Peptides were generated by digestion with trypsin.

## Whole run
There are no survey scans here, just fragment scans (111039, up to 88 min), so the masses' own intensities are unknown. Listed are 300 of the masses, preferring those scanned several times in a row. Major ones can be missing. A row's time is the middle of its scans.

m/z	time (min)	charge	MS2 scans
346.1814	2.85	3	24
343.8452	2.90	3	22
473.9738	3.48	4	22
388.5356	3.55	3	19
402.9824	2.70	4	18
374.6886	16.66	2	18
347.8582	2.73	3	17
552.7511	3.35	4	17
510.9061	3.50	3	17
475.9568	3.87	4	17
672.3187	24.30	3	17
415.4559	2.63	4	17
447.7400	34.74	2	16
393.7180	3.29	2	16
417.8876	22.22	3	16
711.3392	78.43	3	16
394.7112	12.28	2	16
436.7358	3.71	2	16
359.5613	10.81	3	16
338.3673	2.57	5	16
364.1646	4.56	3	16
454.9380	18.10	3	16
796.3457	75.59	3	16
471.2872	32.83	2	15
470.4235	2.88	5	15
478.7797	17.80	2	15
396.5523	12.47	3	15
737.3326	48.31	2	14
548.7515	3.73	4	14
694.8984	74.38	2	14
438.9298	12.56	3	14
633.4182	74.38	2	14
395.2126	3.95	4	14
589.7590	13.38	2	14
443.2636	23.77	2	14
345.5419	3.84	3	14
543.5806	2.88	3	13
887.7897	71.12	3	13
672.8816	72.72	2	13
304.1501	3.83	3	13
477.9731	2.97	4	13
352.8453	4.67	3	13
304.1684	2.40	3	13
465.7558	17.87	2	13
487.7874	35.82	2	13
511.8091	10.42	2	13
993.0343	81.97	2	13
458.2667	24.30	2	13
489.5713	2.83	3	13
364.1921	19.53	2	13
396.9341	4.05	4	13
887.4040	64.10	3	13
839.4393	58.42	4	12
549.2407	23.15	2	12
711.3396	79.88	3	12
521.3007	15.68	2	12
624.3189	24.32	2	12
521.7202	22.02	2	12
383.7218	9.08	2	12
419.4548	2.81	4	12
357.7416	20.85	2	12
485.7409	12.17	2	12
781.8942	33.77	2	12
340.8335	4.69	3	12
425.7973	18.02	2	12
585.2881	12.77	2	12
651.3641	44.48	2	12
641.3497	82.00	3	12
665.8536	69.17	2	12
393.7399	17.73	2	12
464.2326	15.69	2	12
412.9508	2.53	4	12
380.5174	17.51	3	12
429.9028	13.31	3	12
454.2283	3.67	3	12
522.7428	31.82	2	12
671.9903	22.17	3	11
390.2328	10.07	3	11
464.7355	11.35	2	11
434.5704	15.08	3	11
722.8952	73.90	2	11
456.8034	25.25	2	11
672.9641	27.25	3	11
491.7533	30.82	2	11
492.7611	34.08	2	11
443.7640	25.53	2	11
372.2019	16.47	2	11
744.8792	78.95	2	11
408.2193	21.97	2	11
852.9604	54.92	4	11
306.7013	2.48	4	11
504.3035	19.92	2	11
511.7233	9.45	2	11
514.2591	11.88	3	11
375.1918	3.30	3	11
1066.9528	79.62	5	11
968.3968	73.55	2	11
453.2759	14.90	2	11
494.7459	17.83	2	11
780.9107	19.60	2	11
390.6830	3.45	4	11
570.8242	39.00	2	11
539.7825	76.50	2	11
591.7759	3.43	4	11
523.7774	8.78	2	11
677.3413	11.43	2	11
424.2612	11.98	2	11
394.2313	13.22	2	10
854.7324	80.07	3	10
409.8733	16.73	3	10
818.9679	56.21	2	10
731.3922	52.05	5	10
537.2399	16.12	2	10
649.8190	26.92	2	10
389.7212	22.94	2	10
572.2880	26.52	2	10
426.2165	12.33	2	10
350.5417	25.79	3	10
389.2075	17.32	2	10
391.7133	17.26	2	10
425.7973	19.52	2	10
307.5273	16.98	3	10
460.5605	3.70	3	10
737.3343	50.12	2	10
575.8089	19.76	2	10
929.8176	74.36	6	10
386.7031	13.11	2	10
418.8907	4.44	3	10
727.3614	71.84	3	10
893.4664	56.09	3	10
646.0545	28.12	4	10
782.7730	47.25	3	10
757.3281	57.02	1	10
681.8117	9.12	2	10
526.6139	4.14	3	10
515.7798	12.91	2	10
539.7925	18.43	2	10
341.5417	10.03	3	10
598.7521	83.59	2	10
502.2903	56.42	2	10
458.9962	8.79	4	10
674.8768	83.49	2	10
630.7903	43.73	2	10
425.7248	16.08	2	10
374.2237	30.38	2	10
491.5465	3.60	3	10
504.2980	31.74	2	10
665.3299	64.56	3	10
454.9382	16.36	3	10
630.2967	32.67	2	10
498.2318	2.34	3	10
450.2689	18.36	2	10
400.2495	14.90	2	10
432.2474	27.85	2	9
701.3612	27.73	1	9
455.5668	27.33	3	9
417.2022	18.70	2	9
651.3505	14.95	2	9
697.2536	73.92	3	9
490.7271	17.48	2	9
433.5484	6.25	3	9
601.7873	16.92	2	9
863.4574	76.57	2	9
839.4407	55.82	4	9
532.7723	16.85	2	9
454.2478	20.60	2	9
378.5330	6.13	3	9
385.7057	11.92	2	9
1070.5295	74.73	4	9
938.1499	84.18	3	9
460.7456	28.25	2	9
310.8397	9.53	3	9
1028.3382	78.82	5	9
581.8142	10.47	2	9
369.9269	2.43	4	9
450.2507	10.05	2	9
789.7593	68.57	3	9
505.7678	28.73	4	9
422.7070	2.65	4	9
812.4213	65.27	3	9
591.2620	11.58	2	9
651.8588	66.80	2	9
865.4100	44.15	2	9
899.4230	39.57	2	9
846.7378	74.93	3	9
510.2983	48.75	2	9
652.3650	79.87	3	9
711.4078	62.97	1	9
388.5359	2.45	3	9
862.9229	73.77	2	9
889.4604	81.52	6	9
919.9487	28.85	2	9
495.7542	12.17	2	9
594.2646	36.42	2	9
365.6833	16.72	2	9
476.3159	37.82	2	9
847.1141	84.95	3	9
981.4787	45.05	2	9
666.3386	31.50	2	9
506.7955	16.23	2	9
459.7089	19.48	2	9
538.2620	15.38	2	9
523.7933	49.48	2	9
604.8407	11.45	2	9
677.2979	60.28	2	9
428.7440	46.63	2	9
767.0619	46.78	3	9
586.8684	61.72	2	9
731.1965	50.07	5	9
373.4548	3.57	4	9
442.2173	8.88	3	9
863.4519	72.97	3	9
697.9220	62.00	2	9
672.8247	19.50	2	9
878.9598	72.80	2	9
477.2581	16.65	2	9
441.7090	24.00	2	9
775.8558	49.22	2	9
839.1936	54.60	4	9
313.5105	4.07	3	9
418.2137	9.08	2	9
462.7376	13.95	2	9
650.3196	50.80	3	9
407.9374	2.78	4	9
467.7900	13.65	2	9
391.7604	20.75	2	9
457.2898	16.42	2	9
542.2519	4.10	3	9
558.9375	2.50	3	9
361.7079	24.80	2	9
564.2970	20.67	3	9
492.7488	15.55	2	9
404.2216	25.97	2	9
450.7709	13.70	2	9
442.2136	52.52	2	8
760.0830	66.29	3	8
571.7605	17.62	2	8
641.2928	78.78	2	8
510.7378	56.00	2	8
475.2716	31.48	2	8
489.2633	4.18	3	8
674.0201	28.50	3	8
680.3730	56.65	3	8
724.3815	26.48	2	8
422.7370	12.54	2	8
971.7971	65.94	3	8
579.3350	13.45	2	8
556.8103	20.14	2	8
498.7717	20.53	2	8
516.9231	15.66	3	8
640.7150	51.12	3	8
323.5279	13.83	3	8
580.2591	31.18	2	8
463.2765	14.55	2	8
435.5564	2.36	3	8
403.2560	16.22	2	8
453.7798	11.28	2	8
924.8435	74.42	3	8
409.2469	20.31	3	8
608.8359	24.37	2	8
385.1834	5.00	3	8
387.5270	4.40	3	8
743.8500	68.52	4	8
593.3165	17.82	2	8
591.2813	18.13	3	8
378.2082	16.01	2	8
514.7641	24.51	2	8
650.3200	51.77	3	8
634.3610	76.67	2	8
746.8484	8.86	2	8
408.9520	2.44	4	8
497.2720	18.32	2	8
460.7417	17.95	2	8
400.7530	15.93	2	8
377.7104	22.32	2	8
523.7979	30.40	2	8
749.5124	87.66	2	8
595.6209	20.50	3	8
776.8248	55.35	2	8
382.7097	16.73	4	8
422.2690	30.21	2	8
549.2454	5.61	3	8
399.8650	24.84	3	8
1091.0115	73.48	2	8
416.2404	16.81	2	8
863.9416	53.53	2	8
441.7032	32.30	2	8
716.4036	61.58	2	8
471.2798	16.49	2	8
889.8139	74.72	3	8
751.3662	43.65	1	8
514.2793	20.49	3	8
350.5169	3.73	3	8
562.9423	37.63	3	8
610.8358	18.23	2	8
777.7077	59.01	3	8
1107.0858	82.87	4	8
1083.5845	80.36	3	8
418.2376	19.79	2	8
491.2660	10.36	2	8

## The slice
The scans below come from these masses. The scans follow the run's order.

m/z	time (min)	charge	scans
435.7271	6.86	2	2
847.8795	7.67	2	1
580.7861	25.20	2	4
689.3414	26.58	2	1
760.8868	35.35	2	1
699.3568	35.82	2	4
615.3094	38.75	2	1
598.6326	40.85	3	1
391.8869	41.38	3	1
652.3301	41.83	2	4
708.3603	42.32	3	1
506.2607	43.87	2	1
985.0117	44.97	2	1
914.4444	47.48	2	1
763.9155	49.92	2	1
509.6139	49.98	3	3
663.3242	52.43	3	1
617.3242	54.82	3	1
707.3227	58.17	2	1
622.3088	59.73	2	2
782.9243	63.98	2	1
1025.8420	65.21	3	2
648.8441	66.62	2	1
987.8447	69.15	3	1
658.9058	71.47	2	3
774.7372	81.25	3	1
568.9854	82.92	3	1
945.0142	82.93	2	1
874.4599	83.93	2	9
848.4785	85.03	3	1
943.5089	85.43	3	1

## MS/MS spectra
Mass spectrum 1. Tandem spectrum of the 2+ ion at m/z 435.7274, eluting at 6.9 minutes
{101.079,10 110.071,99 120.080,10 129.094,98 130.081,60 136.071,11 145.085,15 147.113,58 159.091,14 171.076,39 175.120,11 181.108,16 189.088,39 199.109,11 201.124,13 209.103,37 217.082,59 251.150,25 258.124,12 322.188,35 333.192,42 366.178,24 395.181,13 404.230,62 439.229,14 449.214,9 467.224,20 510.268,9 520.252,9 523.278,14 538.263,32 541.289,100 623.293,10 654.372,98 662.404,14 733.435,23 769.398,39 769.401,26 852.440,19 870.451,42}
Annotation: imm(H) at 110.071; y1+ at 175.120; int(HA-CO) at 181.108; a2+ at 189.088; int(SL) at 201.124; int(HA) at 209.103; b2+ at 217.082; int(LH) at 251.150; int(LHA) at 322.188; y3+ at 333.192; y4+ at 404.230; b4-H2O+ at 449.214; b4+ at 467.224; a5+ at 510.268; b5-H2O+ at 520.252; y5-H2O+ at 523.278; b5+ at 538.263; y5+ at 541.289; y6+ at 654.372; p+ at 870.451
Candidate peptides:
* ESLHATGR (highly likely, 90%)

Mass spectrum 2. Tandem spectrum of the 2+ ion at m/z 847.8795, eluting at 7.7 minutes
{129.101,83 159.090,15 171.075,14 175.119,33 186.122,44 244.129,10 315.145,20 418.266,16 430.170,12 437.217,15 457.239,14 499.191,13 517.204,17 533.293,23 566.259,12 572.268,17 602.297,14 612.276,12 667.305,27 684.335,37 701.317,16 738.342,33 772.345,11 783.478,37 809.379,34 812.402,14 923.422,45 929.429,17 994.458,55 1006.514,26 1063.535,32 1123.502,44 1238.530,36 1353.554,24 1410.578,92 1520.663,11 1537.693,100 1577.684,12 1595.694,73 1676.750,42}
Annotation: a2+ at 129.101; y1+ at 175.119; int(GK) at 186.122; int(AAT) at 244.129; y3+ at 437.217; b5+ at 457.239; y4+ at 566.259; b6+ at 572.268; y5+ at 667.305; b7+ at 701.317; y6+ at 738.342; b8+ at 772.345; y7+ at 809.379; y8+ at 923.422; y9+ at 994.458; y10+ at 1123.502; y11+ at 1238.530; y12+ at 1353.554; y13+ at 1410.578; b15+ at 1520.663; y15-H2O+ at 1577.684; y15+ at 1595.694
Candidate peptides:
* VGKGDDEANAATEFDR (highly likely, 90%)

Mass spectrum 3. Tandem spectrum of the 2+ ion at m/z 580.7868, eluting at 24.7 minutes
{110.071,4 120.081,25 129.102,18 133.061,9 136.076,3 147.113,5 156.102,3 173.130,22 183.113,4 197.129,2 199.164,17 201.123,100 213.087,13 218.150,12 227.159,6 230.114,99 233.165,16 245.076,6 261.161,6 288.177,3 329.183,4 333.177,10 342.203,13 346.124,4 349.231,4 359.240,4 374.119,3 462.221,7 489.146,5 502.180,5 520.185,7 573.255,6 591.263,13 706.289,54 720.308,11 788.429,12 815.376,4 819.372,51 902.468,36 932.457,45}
Annotation: y1-H2O+ at 129.102; y1+ at 147.113; a2+ at 201.123; y2+ at 218.150; int(DE) at 245.076; y3+ at 333.177; b3+ at 342.203; int(DEE) at 374.119; y4+ at 462.221; int(DEED) at 489.146; y5-H2O+ at 573.255; y5+ at 591.263; y6+ at 706.289; y7+ at 819.372; y8+ at 932.457
Candidate peptides:
* DILIDEEDAK (almost certain, 99%)

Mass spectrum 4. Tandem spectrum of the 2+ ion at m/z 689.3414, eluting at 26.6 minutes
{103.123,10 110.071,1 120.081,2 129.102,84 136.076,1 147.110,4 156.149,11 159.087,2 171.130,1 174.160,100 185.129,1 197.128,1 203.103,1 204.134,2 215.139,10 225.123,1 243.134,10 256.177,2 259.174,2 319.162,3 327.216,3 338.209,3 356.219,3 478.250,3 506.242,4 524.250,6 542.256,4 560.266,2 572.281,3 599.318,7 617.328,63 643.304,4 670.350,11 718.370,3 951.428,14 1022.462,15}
Annotation: y1-H2O+ at 129.102; y2+ at 204.134; a2+ at 215.139; b2-H2O+ at 225.123; b2+ at 243.134; y3+ at 319.162; b3-H2O+ at 338.209; b3+ at 356.219; y9+ at 951.428; y10+ at 1022.462
Candidate peptides:
* ELIASIESTDN[Deamidated]GK (highly likely, 90%)

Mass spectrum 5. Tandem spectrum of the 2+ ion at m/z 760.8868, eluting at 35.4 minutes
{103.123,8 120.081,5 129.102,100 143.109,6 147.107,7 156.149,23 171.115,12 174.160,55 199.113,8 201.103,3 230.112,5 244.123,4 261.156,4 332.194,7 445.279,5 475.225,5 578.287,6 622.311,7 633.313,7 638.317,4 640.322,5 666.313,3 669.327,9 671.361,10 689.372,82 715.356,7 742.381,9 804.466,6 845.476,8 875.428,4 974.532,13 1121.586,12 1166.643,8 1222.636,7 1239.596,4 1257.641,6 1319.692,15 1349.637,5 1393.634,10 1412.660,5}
Annotation: imm(F) at 120.081; y1-H2O+ at 129.102; y2+ at 261.156; y3+ at 332.194; y4+ at 445.279; y8+ at 845.476; y10+ at 1121.586; y11+ at 1222.636; y12+ at 1319.692
Candidate peptides:
* EAPTFEESALIANK at M+1 (highly likely, 90%)

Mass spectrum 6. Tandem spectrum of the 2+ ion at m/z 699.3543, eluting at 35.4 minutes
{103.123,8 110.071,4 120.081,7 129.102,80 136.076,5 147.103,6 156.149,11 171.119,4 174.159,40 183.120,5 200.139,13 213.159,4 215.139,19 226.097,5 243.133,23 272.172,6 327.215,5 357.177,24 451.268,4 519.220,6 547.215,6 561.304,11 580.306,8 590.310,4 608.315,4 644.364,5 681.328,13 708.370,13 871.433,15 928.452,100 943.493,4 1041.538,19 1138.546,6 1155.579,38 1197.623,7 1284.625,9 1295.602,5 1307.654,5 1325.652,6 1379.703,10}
Annotation: imm(Y) at 136.076; a2+ at 215.139; b2+ at 243.133; b3+ at 357.177; y3+ at 451.268; y4+ at 580.306; y5+ at 708.370; y6+ at 871.433; y7+ at 928.452; y8+ at 1041.538; y9-NH3+ at 1138.546; y9+ at 1155.579; y10+ at 1284.625
Candidate peptides:
* IENIGYQEYLR (almost certain, 99%)

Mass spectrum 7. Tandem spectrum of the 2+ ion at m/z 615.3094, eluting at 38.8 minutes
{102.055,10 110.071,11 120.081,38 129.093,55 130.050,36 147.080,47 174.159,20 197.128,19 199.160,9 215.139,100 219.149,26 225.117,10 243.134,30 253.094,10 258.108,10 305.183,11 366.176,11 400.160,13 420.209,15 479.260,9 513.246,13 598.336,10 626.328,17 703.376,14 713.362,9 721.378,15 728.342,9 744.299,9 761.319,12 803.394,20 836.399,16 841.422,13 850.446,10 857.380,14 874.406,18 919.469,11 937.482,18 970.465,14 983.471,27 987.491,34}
Annotation: a1+ at 102.055; imm(H) at 110.071; imm(F) at 120.081; y1-NH3+ at 130.050; a2+ at 215.139; b2+ at 243.134; int(DH) at 253.094; y2-NH3+ at 258.108; int(LDH) at 366.176; int(DHF) at 400.160; int(LLDH) at 479.260; int(LDHF) at 513.246; b6-H2O+ at 703.376; y6-NH3+ at 744.299; y6+ at 761.319; b7-H2O+ at 850.446; y7-NH3+ at 857.380; y7+ at 874.406; b8-H2O+ at 937.482; y8-NH3+ at 970.465; y8+ at 987.491
Candidate peptides:
* EILLDHFSQQ (highly likely, 90%)

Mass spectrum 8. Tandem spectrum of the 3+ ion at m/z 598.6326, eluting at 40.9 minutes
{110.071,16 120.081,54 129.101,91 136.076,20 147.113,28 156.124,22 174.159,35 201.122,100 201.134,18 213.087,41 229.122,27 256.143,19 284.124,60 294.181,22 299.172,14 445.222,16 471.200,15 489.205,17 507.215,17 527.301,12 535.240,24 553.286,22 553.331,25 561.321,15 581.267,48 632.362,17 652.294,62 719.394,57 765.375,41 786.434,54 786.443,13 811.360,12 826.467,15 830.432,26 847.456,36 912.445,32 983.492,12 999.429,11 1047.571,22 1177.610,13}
Annotation: y1-H2O+ at 129.101; y1+ at 147.113; a2+ at 201.122; y5+ at 561.321; y6+ at 632.362; y7+ at 719.394; y8-NH3+ at 830.432; y8+ at 847.456; y10+ at 1047.571
Candidate peptides:
* DLTDDSVTVQSAEATLK at M+1 (highly likely, 90%)

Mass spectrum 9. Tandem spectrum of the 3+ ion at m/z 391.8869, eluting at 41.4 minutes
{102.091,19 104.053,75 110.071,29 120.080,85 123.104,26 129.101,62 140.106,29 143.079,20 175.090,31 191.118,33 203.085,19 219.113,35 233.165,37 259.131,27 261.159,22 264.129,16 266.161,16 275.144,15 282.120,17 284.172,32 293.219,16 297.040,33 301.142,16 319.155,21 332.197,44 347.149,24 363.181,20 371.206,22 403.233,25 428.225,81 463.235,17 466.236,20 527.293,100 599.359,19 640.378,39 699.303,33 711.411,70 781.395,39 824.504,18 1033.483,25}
Annotation: imm(M) at 104.053; imm(H) at 110.071; imm(F) at 120.080; y1-H2O+ at 129.101; a2+ at 175.090; int(AF-CO) at 191.118; b2+ at 203.085; int(AF) at 219.113; int(FL-CO) at 233.165; int(FL) at 261.159; y2-H2O+ at 266.161; int(GSH) at 282.120; y2+ at 284.172; int(AFL) at 332.197; y3+ at 371.206; int(AFLA) at 403.233; y4+ at 428.225; b4+ at 463.235; y5+ at 527.293; y6+ at 640.378; y7+ at 711.411; y8+ at 824.504
Candidate peptides:
* MAFLAIVGSHK (almost certain, 99%)

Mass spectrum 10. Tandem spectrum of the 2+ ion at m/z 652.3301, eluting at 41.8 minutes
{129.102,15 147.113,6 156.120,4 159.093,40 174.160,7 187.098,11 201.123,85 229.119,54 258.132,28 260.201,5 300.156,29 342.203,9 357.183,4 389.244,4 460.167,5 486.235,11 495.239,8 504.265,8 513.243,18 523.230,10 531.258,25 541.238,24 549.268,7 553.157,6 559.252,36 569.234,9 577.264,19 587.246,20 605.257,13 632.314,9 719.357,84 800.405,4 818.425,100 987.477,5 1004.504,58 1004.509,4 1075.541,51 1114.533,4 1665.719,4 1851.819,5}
Annotation: y1-H2O+ at 129.102; y1+ at 147.113; imm(W) at 159.093; a2+ at 201.123; b2+ at 229.119; b3+ at 300.156; y3+ at 389.244; int(SQDE) at 460.167; b4+ at 486.235; y4+ at 504.265; y6+ at 719.357; y7+ at 818.425; y8-NH3+ at 987.477; y8+ at 1004.504; y9+ at 1075.541
Candidate peptides:
* DIAWVSQDELK (almost certain, 99%)

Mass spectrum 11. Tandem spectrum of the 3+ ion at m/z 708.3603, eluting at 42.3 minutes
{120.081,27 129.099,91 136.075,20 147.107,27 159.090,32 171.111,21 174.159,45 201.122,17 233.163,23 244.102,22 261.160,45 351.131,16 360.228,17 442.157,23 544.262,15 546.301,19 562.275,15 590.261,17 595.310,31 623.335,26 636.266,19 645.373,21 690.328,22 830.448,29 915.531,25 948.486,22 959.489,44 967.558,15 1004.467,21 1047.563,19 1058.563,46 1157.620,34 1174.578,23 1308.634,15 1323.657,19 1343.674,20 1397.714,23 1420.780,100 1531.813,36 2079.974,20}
Annotation: b5-H2O+ at 442.157; y9+ at 967.558; y13+ at 1420.780; y14-H2O+ at 1531.813
Candidate peptides:
* ESGADIEPEVQTHLLDAAVK at M+1 (about even, 60%)
* none of these (about even, 40%)

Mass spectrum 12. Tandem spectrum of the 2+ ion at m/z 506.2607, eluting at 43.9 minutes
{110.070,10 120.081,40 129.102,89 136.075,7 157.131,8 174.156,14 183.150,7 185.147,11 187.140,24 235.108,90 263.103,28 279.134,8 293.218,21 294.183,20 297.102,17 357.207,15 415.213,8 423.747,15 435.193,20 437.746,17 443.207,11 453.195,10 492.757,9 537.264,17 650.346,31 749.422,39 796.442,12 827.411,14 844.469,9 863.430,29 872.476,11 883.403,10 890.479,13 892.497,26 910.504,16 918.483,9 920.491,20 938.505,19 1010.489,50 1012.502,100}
Annotation: imm(F) at 120.081; y1-H2O+ at 129.102; a2+ at 235.108; b2+ at 263.103; y2+ at 294.183; y4+ at 537.264; y5+ at 650.346; y6+ at 749.422
Candidate peptides:
* DFVINEFK (almost certain, 98%)

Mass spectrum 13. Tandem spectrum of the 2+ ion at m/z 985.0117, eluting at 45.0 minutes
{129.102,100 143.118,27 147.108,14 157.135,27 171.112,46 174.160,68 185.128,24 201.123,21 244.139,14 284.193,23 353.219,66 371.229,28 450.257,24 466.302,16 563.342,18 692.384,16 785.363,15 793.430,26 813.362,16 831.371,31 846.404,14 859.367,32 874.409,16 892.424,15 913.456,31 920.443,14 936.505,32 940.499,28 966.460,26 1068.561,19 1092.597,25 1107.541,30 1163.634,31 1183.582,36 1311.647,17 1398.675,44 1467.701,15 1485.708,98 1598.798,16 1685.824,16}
Annotation: y1-H2O+ at 129.102; a2+ at 143.118; b2+ at 171.112; int(IS) at 201.123; b3+ at 284.193; b4-H2O+ at 353.219; b4+ at 371.229; y4+ at 450.257; b5-H2O+ at 466.302; y5+ at 563.342; y6+ at 692.384; y7+ at 793.430; y8+ at 940.499; y9+ at 1068.561; y10+ at 1183.582; y11+ at 1311.647; y12+ at 1398.675; y13-H2O+ at 1467.701; y13+ at 1485.708; y14+ at 1598.798; y15+ at 1685.824
Candidate peptides:
* AVISISSQDQFTELTTTK (almost certain, 99%)

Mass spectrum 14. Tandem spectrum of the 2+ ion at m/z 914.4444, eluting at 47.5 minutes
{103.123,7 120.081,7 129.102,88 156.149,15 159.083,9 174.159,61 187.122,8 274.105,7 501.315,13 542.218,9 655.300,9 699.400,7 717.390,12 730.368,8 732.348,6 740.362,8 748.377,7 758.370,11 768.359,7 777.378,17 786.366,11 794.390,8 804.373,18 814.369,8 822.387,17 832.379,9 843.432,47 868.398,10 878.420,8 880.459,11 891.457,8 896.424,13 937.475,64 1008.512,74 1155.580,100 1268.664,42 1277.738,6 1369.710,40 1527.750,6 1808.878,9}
Annotation: imm(F) at 120.081; b3+ at 274.105; y4+ at 501.315; b6-H2O+ at 542.218; b7-H2O+ at 655.300; y6+ at 717.390; y7+ at 880.459; y8+ at 937.475; y9+ at 1008.512; y10+ at 1155.580; y11+ at 1268.664; y12+ at 1369.710
Candidate peptides:
* SADGQTLFAGYTDNVIR (almost certain, 99%)

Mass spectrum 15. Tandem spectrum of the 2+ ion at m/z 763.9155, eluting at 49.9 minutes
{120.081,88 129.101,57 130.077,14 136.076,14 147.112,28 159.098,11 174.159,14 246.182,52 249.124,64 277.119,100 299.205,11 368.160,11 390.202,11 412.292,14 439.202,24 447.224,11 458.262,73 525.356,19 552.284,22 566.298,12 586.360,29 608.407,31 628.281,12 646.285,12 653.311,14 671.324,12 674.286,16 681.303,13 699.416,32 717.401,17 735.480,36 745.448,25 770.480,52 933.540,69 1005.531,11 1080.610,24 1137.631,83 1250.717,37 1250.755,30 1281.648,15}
Annotation: imm(F) at 120.081; y1-H2O+ at 129.101; imm(Y) at 136.076; y1+ at 147.112; y2+ at 246.182; a2+ at 249.124; b2+ at 277.119; int(GFY) at 368.160; b3+ at 390.202; b4+ at 447.224; y4+ at 458.262; y5+ at 586.360; y7+ at 770.480; y8+ at 933.540; y9+ at 1080.610; y10+ at 1137.631; y11+ at 1250.717; b11+ at 1281.648
Candidate peptides:
* FELGFYALKPDVK (almost certain, 99%)

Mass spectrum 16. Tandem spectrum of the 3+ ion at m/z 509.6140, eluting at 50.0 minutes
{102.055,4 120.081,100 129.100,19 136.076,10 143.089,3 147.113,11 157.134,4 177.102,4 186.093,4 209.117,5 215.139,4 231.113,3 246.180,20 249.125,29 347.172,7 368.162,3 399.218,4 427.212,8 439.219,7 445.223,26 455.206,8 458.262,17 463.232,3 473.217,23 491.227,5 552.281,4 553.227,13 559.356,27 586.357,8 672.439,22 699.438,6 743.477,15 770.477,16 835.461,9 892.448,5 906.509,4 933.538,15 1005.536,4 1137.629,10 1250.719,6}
The same neutral mass as scan 15, in a different charge state and at about the same time. Recurring here: that scan's y1+, y2+, y4+, y5+, y7+, y8+, y10+ and y11+.
Annotation: imm(E) at 102.055; imm(F) at 120.081; imm(Y) at 136.076; y1+ at 147.113; y2+ at 246.180; a2+ at 249.125; int(GFY) at 368.162; y4+ at 458.262; y5+ at 586.357; y6+ at 699.438; y7+ at 770.477; y8+ at 933.538; y10+ at 1137.629; y11+ at 1250.719
Candidate peptides:
* FELGFYALKPDVK (almost certain, 99%)

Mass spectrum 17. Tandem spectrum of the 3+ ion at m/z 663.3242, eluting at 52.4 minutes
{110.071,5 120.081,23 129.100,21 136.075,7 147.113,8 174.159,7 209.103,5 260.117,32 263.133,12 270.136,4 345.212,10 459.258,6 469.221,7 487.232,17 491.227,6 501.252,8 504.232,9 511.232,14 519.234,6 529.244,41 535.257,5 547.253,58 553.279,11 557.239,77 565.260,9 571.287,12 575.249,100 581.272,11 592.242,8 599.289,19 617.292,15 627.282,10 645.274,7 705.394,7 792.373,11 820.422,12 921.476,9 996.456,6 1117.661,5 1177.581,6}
Annotation: b2-H2O++ at 120.081; y1+ at 147.113; y3+ at 345.212; y4+ at 459.258; y6+ at 705.394; b6+ at 792.373; y7+ at 820.422; y8+ at 921.476; b8+ at 996.456
Candidate peptides:
* KQWSFDFGATDFVNPTK (highly likely, 90%)

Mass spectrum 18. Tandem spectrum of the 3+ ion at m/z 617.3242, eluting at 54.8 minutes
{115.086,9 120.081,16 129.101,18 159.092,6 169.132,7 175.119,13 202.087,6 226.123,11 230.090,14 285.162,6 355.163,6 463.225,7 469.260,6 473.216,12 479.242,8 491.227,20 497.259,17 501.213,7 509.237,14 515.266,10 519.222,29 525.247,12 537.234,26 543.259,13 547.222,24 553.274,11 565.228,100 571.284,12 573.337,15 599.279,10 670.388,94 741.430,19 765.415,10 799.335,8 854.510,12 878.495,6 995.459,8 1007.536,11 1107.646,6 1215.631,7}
Annotation: imm(W) at 159.092; y1+ at 175.119; int(TWQG) at 473.216; y5+ at 573.337; y6+ at 670.388; y7+ at 741.430; b7+ at 799.335; y8+ at 854.510; b9+ at 995.459; y11+ at 1107.646
Candidate peptides:
* NDPTWQGPVLAPGLIDR at M+1 (highly likely, 90%)

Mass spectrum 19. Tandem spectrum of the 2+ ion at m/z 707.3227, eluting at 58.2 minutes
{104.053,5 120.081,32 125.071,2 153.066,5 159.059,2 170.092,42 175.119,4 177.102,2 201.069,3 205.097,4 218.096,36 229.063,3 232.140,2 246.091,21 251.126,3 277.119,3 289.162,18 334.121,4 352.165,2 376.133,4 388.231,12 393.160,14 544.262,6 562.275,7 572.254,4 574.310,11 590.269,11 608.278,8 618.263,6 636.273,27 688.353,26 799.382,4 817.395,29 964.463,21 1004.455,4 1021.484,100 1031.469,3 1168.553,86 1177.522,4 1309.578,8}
Annotation: imm(M) at 104.053; imm(F) at 120.081; y1+ at 175.119; int(FG-CO) at 177.102; int(FG) at 205.097; a2+ at 218.096; b2-NH3+ at 229.063; y2+ at 232.140; b2+ at 246.091; int(FE) at 277.119; y3+ at 289.162; int(FGF) at 352.165; b3-NH3+ at 376.133; y4+ at 388.231; b3+ at 393.160; y5+ at 574.310; y6+ at 688.353; y7-H2O+ at 799.382; y7+ at 817.395; y8+ at 964.463; y9-NH3+ at 1004.455; y9+ at 1021.484; y10+ at 1168.553
Candidate peptides:
* NMFGFENWVGGR (almost certain, 99%)

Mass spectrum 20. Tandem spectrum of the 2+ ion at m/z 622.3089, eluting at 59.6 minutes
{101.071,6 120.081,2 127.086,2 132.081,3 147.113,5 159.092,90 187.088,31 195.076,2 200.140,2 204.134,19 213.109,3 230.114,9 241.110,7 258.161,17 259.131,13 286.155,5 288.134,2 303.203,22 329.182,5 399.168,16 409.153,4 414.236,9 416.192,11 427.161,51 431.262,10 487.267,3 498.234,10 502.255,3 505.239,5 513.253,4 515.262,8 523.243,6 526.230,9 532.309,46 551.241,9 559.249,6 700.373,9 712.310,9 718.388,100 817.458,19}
Annotation: imm(Q) at 101.071; y1+ at 147.113; imm(W) at 159.092; y2+ at 204.134; int(TQ) at 230.114; int(WV-CO) at 258.161; int(WV) at 286.155; int(WT) at 288.134; y3+ at 303.203; int(TQV) at 329.182; a3+ at 399.168; b3-H2O+ at 409.153; y4-NH3+ at 414.236; int(WTQ) at 416.192; b3+ at 427.161; y4+ at 431.262; a4+ at 498.234; int(VWTQ) at 515.262; b4+ at 526.230; y5+ at 532.309; y6-H2O+ at 700.373; b5+ at 712.310; y6+ at 718.388; y7+ at 817.458
Candidate peptides:
* [Gln->pyro-Glu]-QEWVWTQVGK (almost certain, 99%)

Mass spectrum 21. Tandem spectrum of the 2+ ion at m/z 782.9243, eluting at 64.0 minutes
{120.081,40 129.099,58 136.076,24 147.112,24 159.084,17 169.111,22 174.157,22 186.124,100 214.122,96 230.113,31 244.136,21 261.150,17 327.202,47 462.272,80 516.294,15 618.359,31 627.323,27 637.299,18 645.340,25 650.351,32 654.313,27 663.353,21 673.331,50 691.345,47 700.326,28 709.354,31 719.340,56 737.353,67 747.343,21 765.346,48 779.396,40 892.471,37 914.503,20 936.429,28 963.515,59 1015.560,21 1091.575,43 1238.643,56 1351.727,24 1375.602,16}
Annotation: imm(F) at 120.081; y1+ at 147.112; a2+ at 186.124; b2+ at 214.122; b3+ at 327.202; y4+ at 462.272; y6+ at 650.351; y7+ at 779.396; y8+ at 892.471; y9+ at 963.515; y10+ at 1091.575; y11+ at 1238.643; y12+ at 1351.727
Candidate peptides:
* NVLFQALESTPAFK (almost certain, 99%)

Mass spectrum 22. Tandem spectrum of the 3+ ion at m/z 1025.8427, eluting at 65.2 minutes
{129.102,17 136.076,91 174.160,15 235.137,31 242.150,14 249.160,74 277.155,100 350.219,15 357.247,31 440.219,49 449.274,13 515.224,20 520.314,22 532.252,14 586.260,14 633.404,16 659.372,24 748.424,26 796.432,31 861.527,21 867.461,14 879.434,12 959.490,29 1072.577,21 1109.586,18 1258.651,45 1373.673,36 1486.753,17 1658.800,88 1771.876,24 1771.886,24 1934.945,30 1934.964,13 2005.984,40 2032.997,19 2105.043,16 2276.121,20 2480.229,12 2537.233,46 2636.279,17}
Annotation: y1-H2O+ at 129.102; imm(Y) at 136.076; a2+ at 249.160; b2+ at 277.155; y3+ at 357.247; b3+ at 440.219; y6+ at 659.372; y7+ at 796.432; y25+++ at 879.434; y8+ at 959.490; y9+ at 1072.577; y11+ at 1258.651; y12+ at 1373.673; y13+ at 1486.753; y15+ at 1658.800; y16+ at 1771.886; y17+ at 1934.945; y18+ at 2005.984; y19+ at 2105.043; y21+ at 2276.121; y23+ at 2480.229; y24+ at 2537.233; y25+ at 2636.279
Candidate peptides:
* LYYVGGFGNVAYIGDIDGELYHSSQPLK (almost certain, 99%)

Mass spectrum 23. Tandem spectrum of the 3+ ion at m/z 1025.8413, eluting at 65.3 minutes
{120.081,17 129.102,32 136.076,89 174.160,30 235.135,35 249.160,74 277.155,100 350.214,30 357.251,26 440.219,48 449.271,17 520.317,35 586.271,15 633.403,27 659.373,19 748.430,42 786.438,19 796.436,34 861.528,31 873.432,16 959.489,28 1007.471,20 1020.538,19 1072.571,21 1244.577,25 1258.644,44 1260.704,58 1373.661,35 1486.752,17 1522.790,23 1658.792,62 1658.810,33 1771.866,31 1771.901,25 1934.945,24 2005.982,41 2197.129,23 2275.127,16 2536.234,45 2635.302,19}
The same precursor as scan 22 and at about the same time. Recurring here: scan 22's y9+, y11+, y12+, y13+, y15+, y16+, y17+ and y18+.
Annotation: imm(F) at 120.081; y1-H2O+ at 129.102; imm(Y) at 136.076; a2+ at 249.160; b2+ at 277.155; y3+ at 357.251; b3+ at 440.219; y6+ at 659.373; y7+ at 796.436; y8+ at 959.489; y9+ at 1072.571; y11+ at 1258.644; y12+ at 1373.661; y13+ at 1486.752; y15+ at 1658.810; y16+ at 1771.901; y17+ at 1934.945; y18+ at 2005.982
Candidate peptides:
* LYYVGGFGNVAYIGDIDGELYHSSQPLK (almost certain, 99%)

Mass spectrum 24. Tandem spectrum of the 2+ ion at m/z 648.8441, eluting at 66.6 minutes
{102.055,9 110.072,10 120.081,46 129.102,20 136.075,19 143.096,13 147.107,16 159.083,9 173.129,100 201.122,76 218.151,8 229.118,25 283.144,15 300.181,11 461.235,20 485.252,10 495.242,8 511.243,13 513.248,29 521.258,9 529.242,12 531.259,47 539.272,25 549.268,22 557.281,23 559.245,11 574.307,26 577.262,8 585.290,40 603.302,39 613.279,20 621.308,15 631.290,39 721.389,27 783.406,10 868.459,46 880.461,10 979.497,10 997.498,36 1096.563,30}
Annotation: imm(E) at 102.055; imm(F) at 120.081; y1-H2O+ at 129.102; a2+ at 173.129; b2+ at 201.122; y2+ at 218.151; int(VE) at 229.118; y4+ at 461.235; y6+ at 721.389; y7+ at 868.459; y8-H2O+ at 979.497; y8+ at 997.498; y9+ at 1096.563
Candidate peptides:
* SIVEFFLNEAK (almost certain, 99%)

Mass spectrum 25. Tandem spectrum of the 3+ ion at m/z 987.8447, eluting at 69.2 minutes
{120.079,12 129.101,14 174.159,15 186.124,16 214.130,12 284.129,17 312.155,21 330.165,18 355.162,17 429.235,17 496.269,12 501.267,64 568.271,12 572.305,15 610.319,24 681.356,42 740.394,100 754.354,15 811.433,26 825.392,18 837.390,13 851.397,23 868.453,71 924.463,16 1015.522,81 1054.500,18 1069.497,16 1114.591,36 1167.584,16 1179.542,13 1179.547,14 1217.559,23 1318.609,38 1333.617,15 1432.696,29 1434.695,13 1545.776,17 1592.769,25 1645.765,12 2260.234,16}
Annotation: imm(F) at 120.079; y1-H2O+ at 129.101; int(PQE) at 355.162; y5+ at 501.267; y6+ at 572.305; b7+ at 610.319; b8+ at 681.356; y8+ at 740.394; int(PQEWNV) at 754.354; y9+ at 811.433; y10+ at 868.453; y11+ at 1015.522; y12+ at 1114.591; b13-NH3+ at 1318.609; b14+ at 1434.695
Candidate peptides:
* AALPEGAAPQEWNVTAQLVFGAPAAPAGEK (highly likely, 90%)

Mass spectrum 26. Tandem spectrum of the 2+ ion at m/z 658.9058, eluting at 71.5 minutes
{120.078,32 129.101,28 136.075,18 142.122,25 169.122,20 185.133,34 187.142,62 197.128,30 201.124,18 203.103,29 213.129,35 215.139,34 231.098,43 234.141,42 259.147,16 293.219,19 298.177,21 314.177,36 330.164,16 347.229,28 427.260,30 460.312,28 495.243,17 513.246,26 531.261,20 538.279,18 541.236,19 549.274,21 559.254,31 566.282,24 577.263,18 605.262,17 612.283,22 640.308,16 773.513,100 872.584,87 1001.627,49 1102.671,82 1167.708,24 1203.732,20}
Annotation: y1-H2O+ at 129.101; a2+ at 187.142; b2-H2O+ at 197.128; int(LS) at 201.124; int(TT) at 203.103; b2+ at 215.139; int(TE) at 231.098; b3-H2O+ at 298.177; int(TEV) at 330.164; y3+ at 347.229; y4+ at 460.312; y7+ at 773.513; y8+ at 872.584; y9+ at 1001.627; y10+ at 1102.671; y11+ at 1203.732
Candidate peptides:
* LTTEVLSLLLSK (almost certain, 99%)

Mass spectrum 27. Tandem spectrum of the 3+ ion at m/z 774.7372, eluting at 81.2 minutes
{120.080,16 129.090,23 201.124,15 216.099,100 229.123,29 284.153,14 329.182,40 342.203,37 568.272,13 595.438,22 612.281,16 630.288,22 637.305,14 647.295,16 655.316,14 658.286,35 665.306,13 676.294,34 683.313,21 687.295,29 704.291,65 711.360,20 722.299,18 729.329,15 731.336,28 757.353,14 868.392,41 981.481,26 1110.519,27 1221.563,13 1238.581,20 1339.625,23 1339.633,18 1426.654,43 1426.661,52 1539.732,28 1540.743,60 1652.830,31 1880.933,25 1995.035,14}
Annotation: int(LS) at 201.124; b2+ at 216.099; b3+ at 329.182; int(LLD) at 342.203; y4+ at 568.272; y5+ at 731.336; y6+ at 868.392; y7+ at 981.481; y8+ at 1110.519; y9-NH3+ at 1221.563; y9+ at 1238.581; y10+ at 1339.625; y11+ at 1426.661; y12+ at 1539.732; y13+ at 1652.830; y15+ at 1880.933
Candidate peptides:
* TNLLDLILSTQELHYETYR (almost certain, 99%)

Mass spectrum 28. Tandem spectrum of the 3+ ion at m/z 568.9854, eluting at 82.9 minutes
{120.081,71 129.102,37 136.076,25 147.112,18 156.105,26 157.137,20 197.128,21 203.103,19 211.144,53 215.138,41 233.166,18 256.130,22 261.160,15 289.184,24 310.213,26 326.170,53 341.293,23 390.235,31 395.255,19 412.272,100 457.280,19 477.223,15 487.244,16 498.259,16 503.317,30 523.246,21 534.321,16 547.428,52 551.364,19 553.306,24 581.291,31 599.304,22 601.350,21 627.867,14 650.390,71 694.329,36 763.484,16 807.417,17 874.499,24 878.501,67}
Annotation: imm(F) at 120.081; y1-H2O+ at 129.102; y1+ at 147.112; a2+ at 215.138; y3+ at 289.184; b3-H2O+ at 326.170; y4+ at 390.235; b5-H2O+ at 498.259; y5+ at 503.317; b6-H2O+ at 599.304; y6+ at 650.390; y7+ at 763.484; y8+ at 878.501
Candidate peptides:
* EITATTPLDIFLTAAK (highly likely, 90%)

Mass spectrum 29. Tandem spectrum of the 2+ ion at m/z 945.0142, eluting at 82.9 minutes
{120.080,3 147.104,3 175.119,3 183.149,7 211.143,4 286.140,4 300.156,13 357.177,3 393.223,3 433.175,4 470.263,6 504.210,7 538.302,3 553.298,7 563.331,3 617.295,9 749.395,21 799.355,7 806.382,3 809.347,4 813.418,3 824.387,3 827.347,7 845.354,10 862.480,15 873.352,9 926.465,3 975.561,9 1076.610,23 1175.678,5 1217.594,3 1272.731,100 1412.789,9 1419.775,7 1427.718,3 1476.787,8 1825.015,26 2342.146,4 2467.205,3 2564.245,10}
Annotation: imm(F) at 120.080; y1+ at 175.119; int(DLG) at 286.140; b3+ at 300.156; int(GEAV) at 357.177; y3+ at 393.223; int(DLGM[Oxidation]) at 433.175; b5+ at 470.263; b6-CH4SO+ at 553.298; y5+ at 563.331; b6+ at 617.295; y7+ at 749.395; b8+ at 813.418; y8+ at 862.480; y9+ at 975.561; y10+ at 1076.610; y11+ at 1175.678; y12+ at 1272.731; y14-CH4SO+ at 1412.789; y13+ at 1419.775; y14+ at 1476.787
Candidate peptides:
* ALDLGM[Oxidation]PVTLIGEAVFAR (almost certain, 99%)

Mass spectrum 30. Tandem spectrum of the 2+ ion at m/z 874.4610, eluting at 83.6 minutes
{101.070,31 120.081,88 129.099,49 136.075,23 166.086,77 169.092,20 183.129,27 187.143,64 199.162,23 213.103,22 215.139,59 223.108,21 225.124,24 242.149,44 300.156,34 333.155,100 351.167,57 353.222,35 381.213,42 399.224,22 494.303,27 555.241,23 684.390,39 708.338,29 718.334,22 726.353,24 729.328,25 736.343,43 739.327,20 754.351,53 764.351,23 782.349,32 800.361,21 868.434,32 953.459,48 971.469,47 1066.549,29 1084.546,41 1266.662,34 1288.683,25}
Annotation: imm(Q) at 101.070; imm(F) at 120.081; y1+ at 166.086; a2+ at 215.139; y2+ at 223.108; b2-H2O+ at 225.124; int(IQ) at 242.149; b3+ at 300.156; y3-H2O+ at 333.155; y3+ at 351.167; b4-H2O+ at 381.213; b4+ at 399.224; b10-H2O+ at 953.459; b10+ at 971.469; b11-H2O+ at 1066.549; b11+ at 1084.546; b13-H2O+ at 1266.662
Candidate peptides:
* ELGVLADGDTIVTIQGF (highly likely, 90%)

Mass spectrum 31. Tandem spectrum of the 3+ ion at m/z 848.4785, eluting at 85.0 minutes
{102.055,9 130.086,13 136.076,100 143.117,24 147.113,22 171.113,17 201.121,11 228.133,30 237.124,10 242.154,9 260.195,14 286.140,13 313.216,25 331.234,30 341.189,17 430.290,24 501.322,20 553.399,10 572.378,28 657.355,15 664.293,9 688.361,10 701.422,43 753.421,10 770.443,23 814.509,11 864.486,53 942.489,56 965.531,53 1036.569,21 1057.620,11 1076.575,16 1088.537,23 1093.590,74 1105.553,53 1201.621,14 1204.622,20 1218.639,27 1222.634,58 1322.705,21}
Annotation: y1-NH3+ at 130.086; imm(Y) at 136.076; y1+ at 147.113; a2+ at 237.124; y2+ at 260.195; b6+ at 688.361; y8+ at 814.509; y11+ at 1057.620
Candidate peptides:
* YTNPLVIQGAGAGAAVTAAGVLADVIK at M+3 (about even, 60%)
* none of these (about even, 40%)

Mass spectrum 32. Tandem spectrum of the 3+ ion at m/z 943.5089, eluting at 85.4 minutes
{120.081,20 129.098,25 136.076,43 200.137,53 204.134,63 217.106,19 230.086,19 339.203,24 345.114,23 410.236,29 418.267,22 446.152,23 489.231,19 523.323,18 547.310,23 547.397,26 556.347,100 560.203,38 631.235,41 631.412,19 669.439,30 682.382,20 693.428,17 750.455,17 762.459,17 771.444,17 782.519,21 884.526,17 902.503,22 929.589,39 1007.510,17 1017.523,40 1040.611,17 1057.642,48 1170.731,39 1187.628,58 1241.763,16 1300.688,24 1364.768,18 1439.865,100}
Annotation: imm(Y) at 136.076; a2+ at 200.137; y2+ at 204.134; int(PIQ) at 339.203; y4+ at 418.267; int(PIQAI) at 523.323; y5+ at 547.310; b7+ at 750.455; y8+ at 902.503; y9+ at 1017.523; y11+ at 1187.628
Candidate peptides:
* NIPIQAIGLSLYEDLGLDNQIETIGK at M+1 (highly likely, 90%)

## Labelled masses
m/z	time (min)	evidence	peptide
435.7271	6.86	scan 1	ESLHATGR
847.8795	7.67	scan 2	VGKGDDEANAATEFDR
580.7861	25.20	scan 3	DILIDEEDAK
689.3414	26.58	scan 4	ELIASIESTDN[Deamidated]GK
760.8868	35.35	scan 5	EAPTFEESALIANK at M+1
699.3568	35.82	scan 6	IENIGYQEYLR
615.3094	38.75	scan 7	EILLDHFSQQ
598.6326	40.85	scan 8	DLTDDSVTVQSAEATLK at M+1
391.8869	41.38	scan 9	MAFLAIVGSHK
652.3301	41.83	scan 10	DIAWVSQDELK
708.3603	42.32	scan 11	ESGADIEPEVQTHLLDAAVK at M+1 (uncertain)
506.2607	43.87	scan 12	DFVINEFK
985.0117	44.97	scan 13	AVISISSQDQFTELTTTK
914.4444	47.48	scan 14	SADGQTLFAGYTDNVIR
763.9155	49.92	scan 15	FELGFYALKPDVK
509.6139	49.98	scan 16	FELGFYALKPDVK
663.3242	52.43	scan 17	KQWSFDFGATDFVNPTK
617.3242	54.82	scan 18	NDPTWQGPVLAPGLIDR at M+1
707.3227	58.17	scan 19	NMFGFENWVGGR
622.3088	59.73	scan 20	[Gln->pyro-Glu]-QEWVWTQVGK
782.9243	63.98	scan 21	NVLFQALESTPAFK
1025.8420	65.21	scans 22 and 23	LYYVGGFGNVAYIGDIDGELYHSSQPLK
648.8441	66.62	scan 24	SIVEFFLNEAK
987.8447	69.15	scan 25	AALPEGAAPQEWNVTAQLVFGAPAAPAGEK
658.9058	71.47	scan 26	LTTEVLSLLLSK
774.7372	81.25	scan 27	TNLLDLILSTQELHYETYR
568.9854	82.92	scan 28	EITATTPLDIFLTAAK
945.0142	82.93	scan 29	ALDLGM[Oxidation]PVTLIGEAVFAR
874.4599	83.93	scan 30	ELGVLADGDTIVTIQGF
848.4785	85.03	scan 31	YTNPLVIQGAGAGAAVTAAGVLADVIK at M+3 (uncertain)
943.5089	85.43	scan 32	NIPIQAIGLSLYEDLGLDNQIETIGK at M+1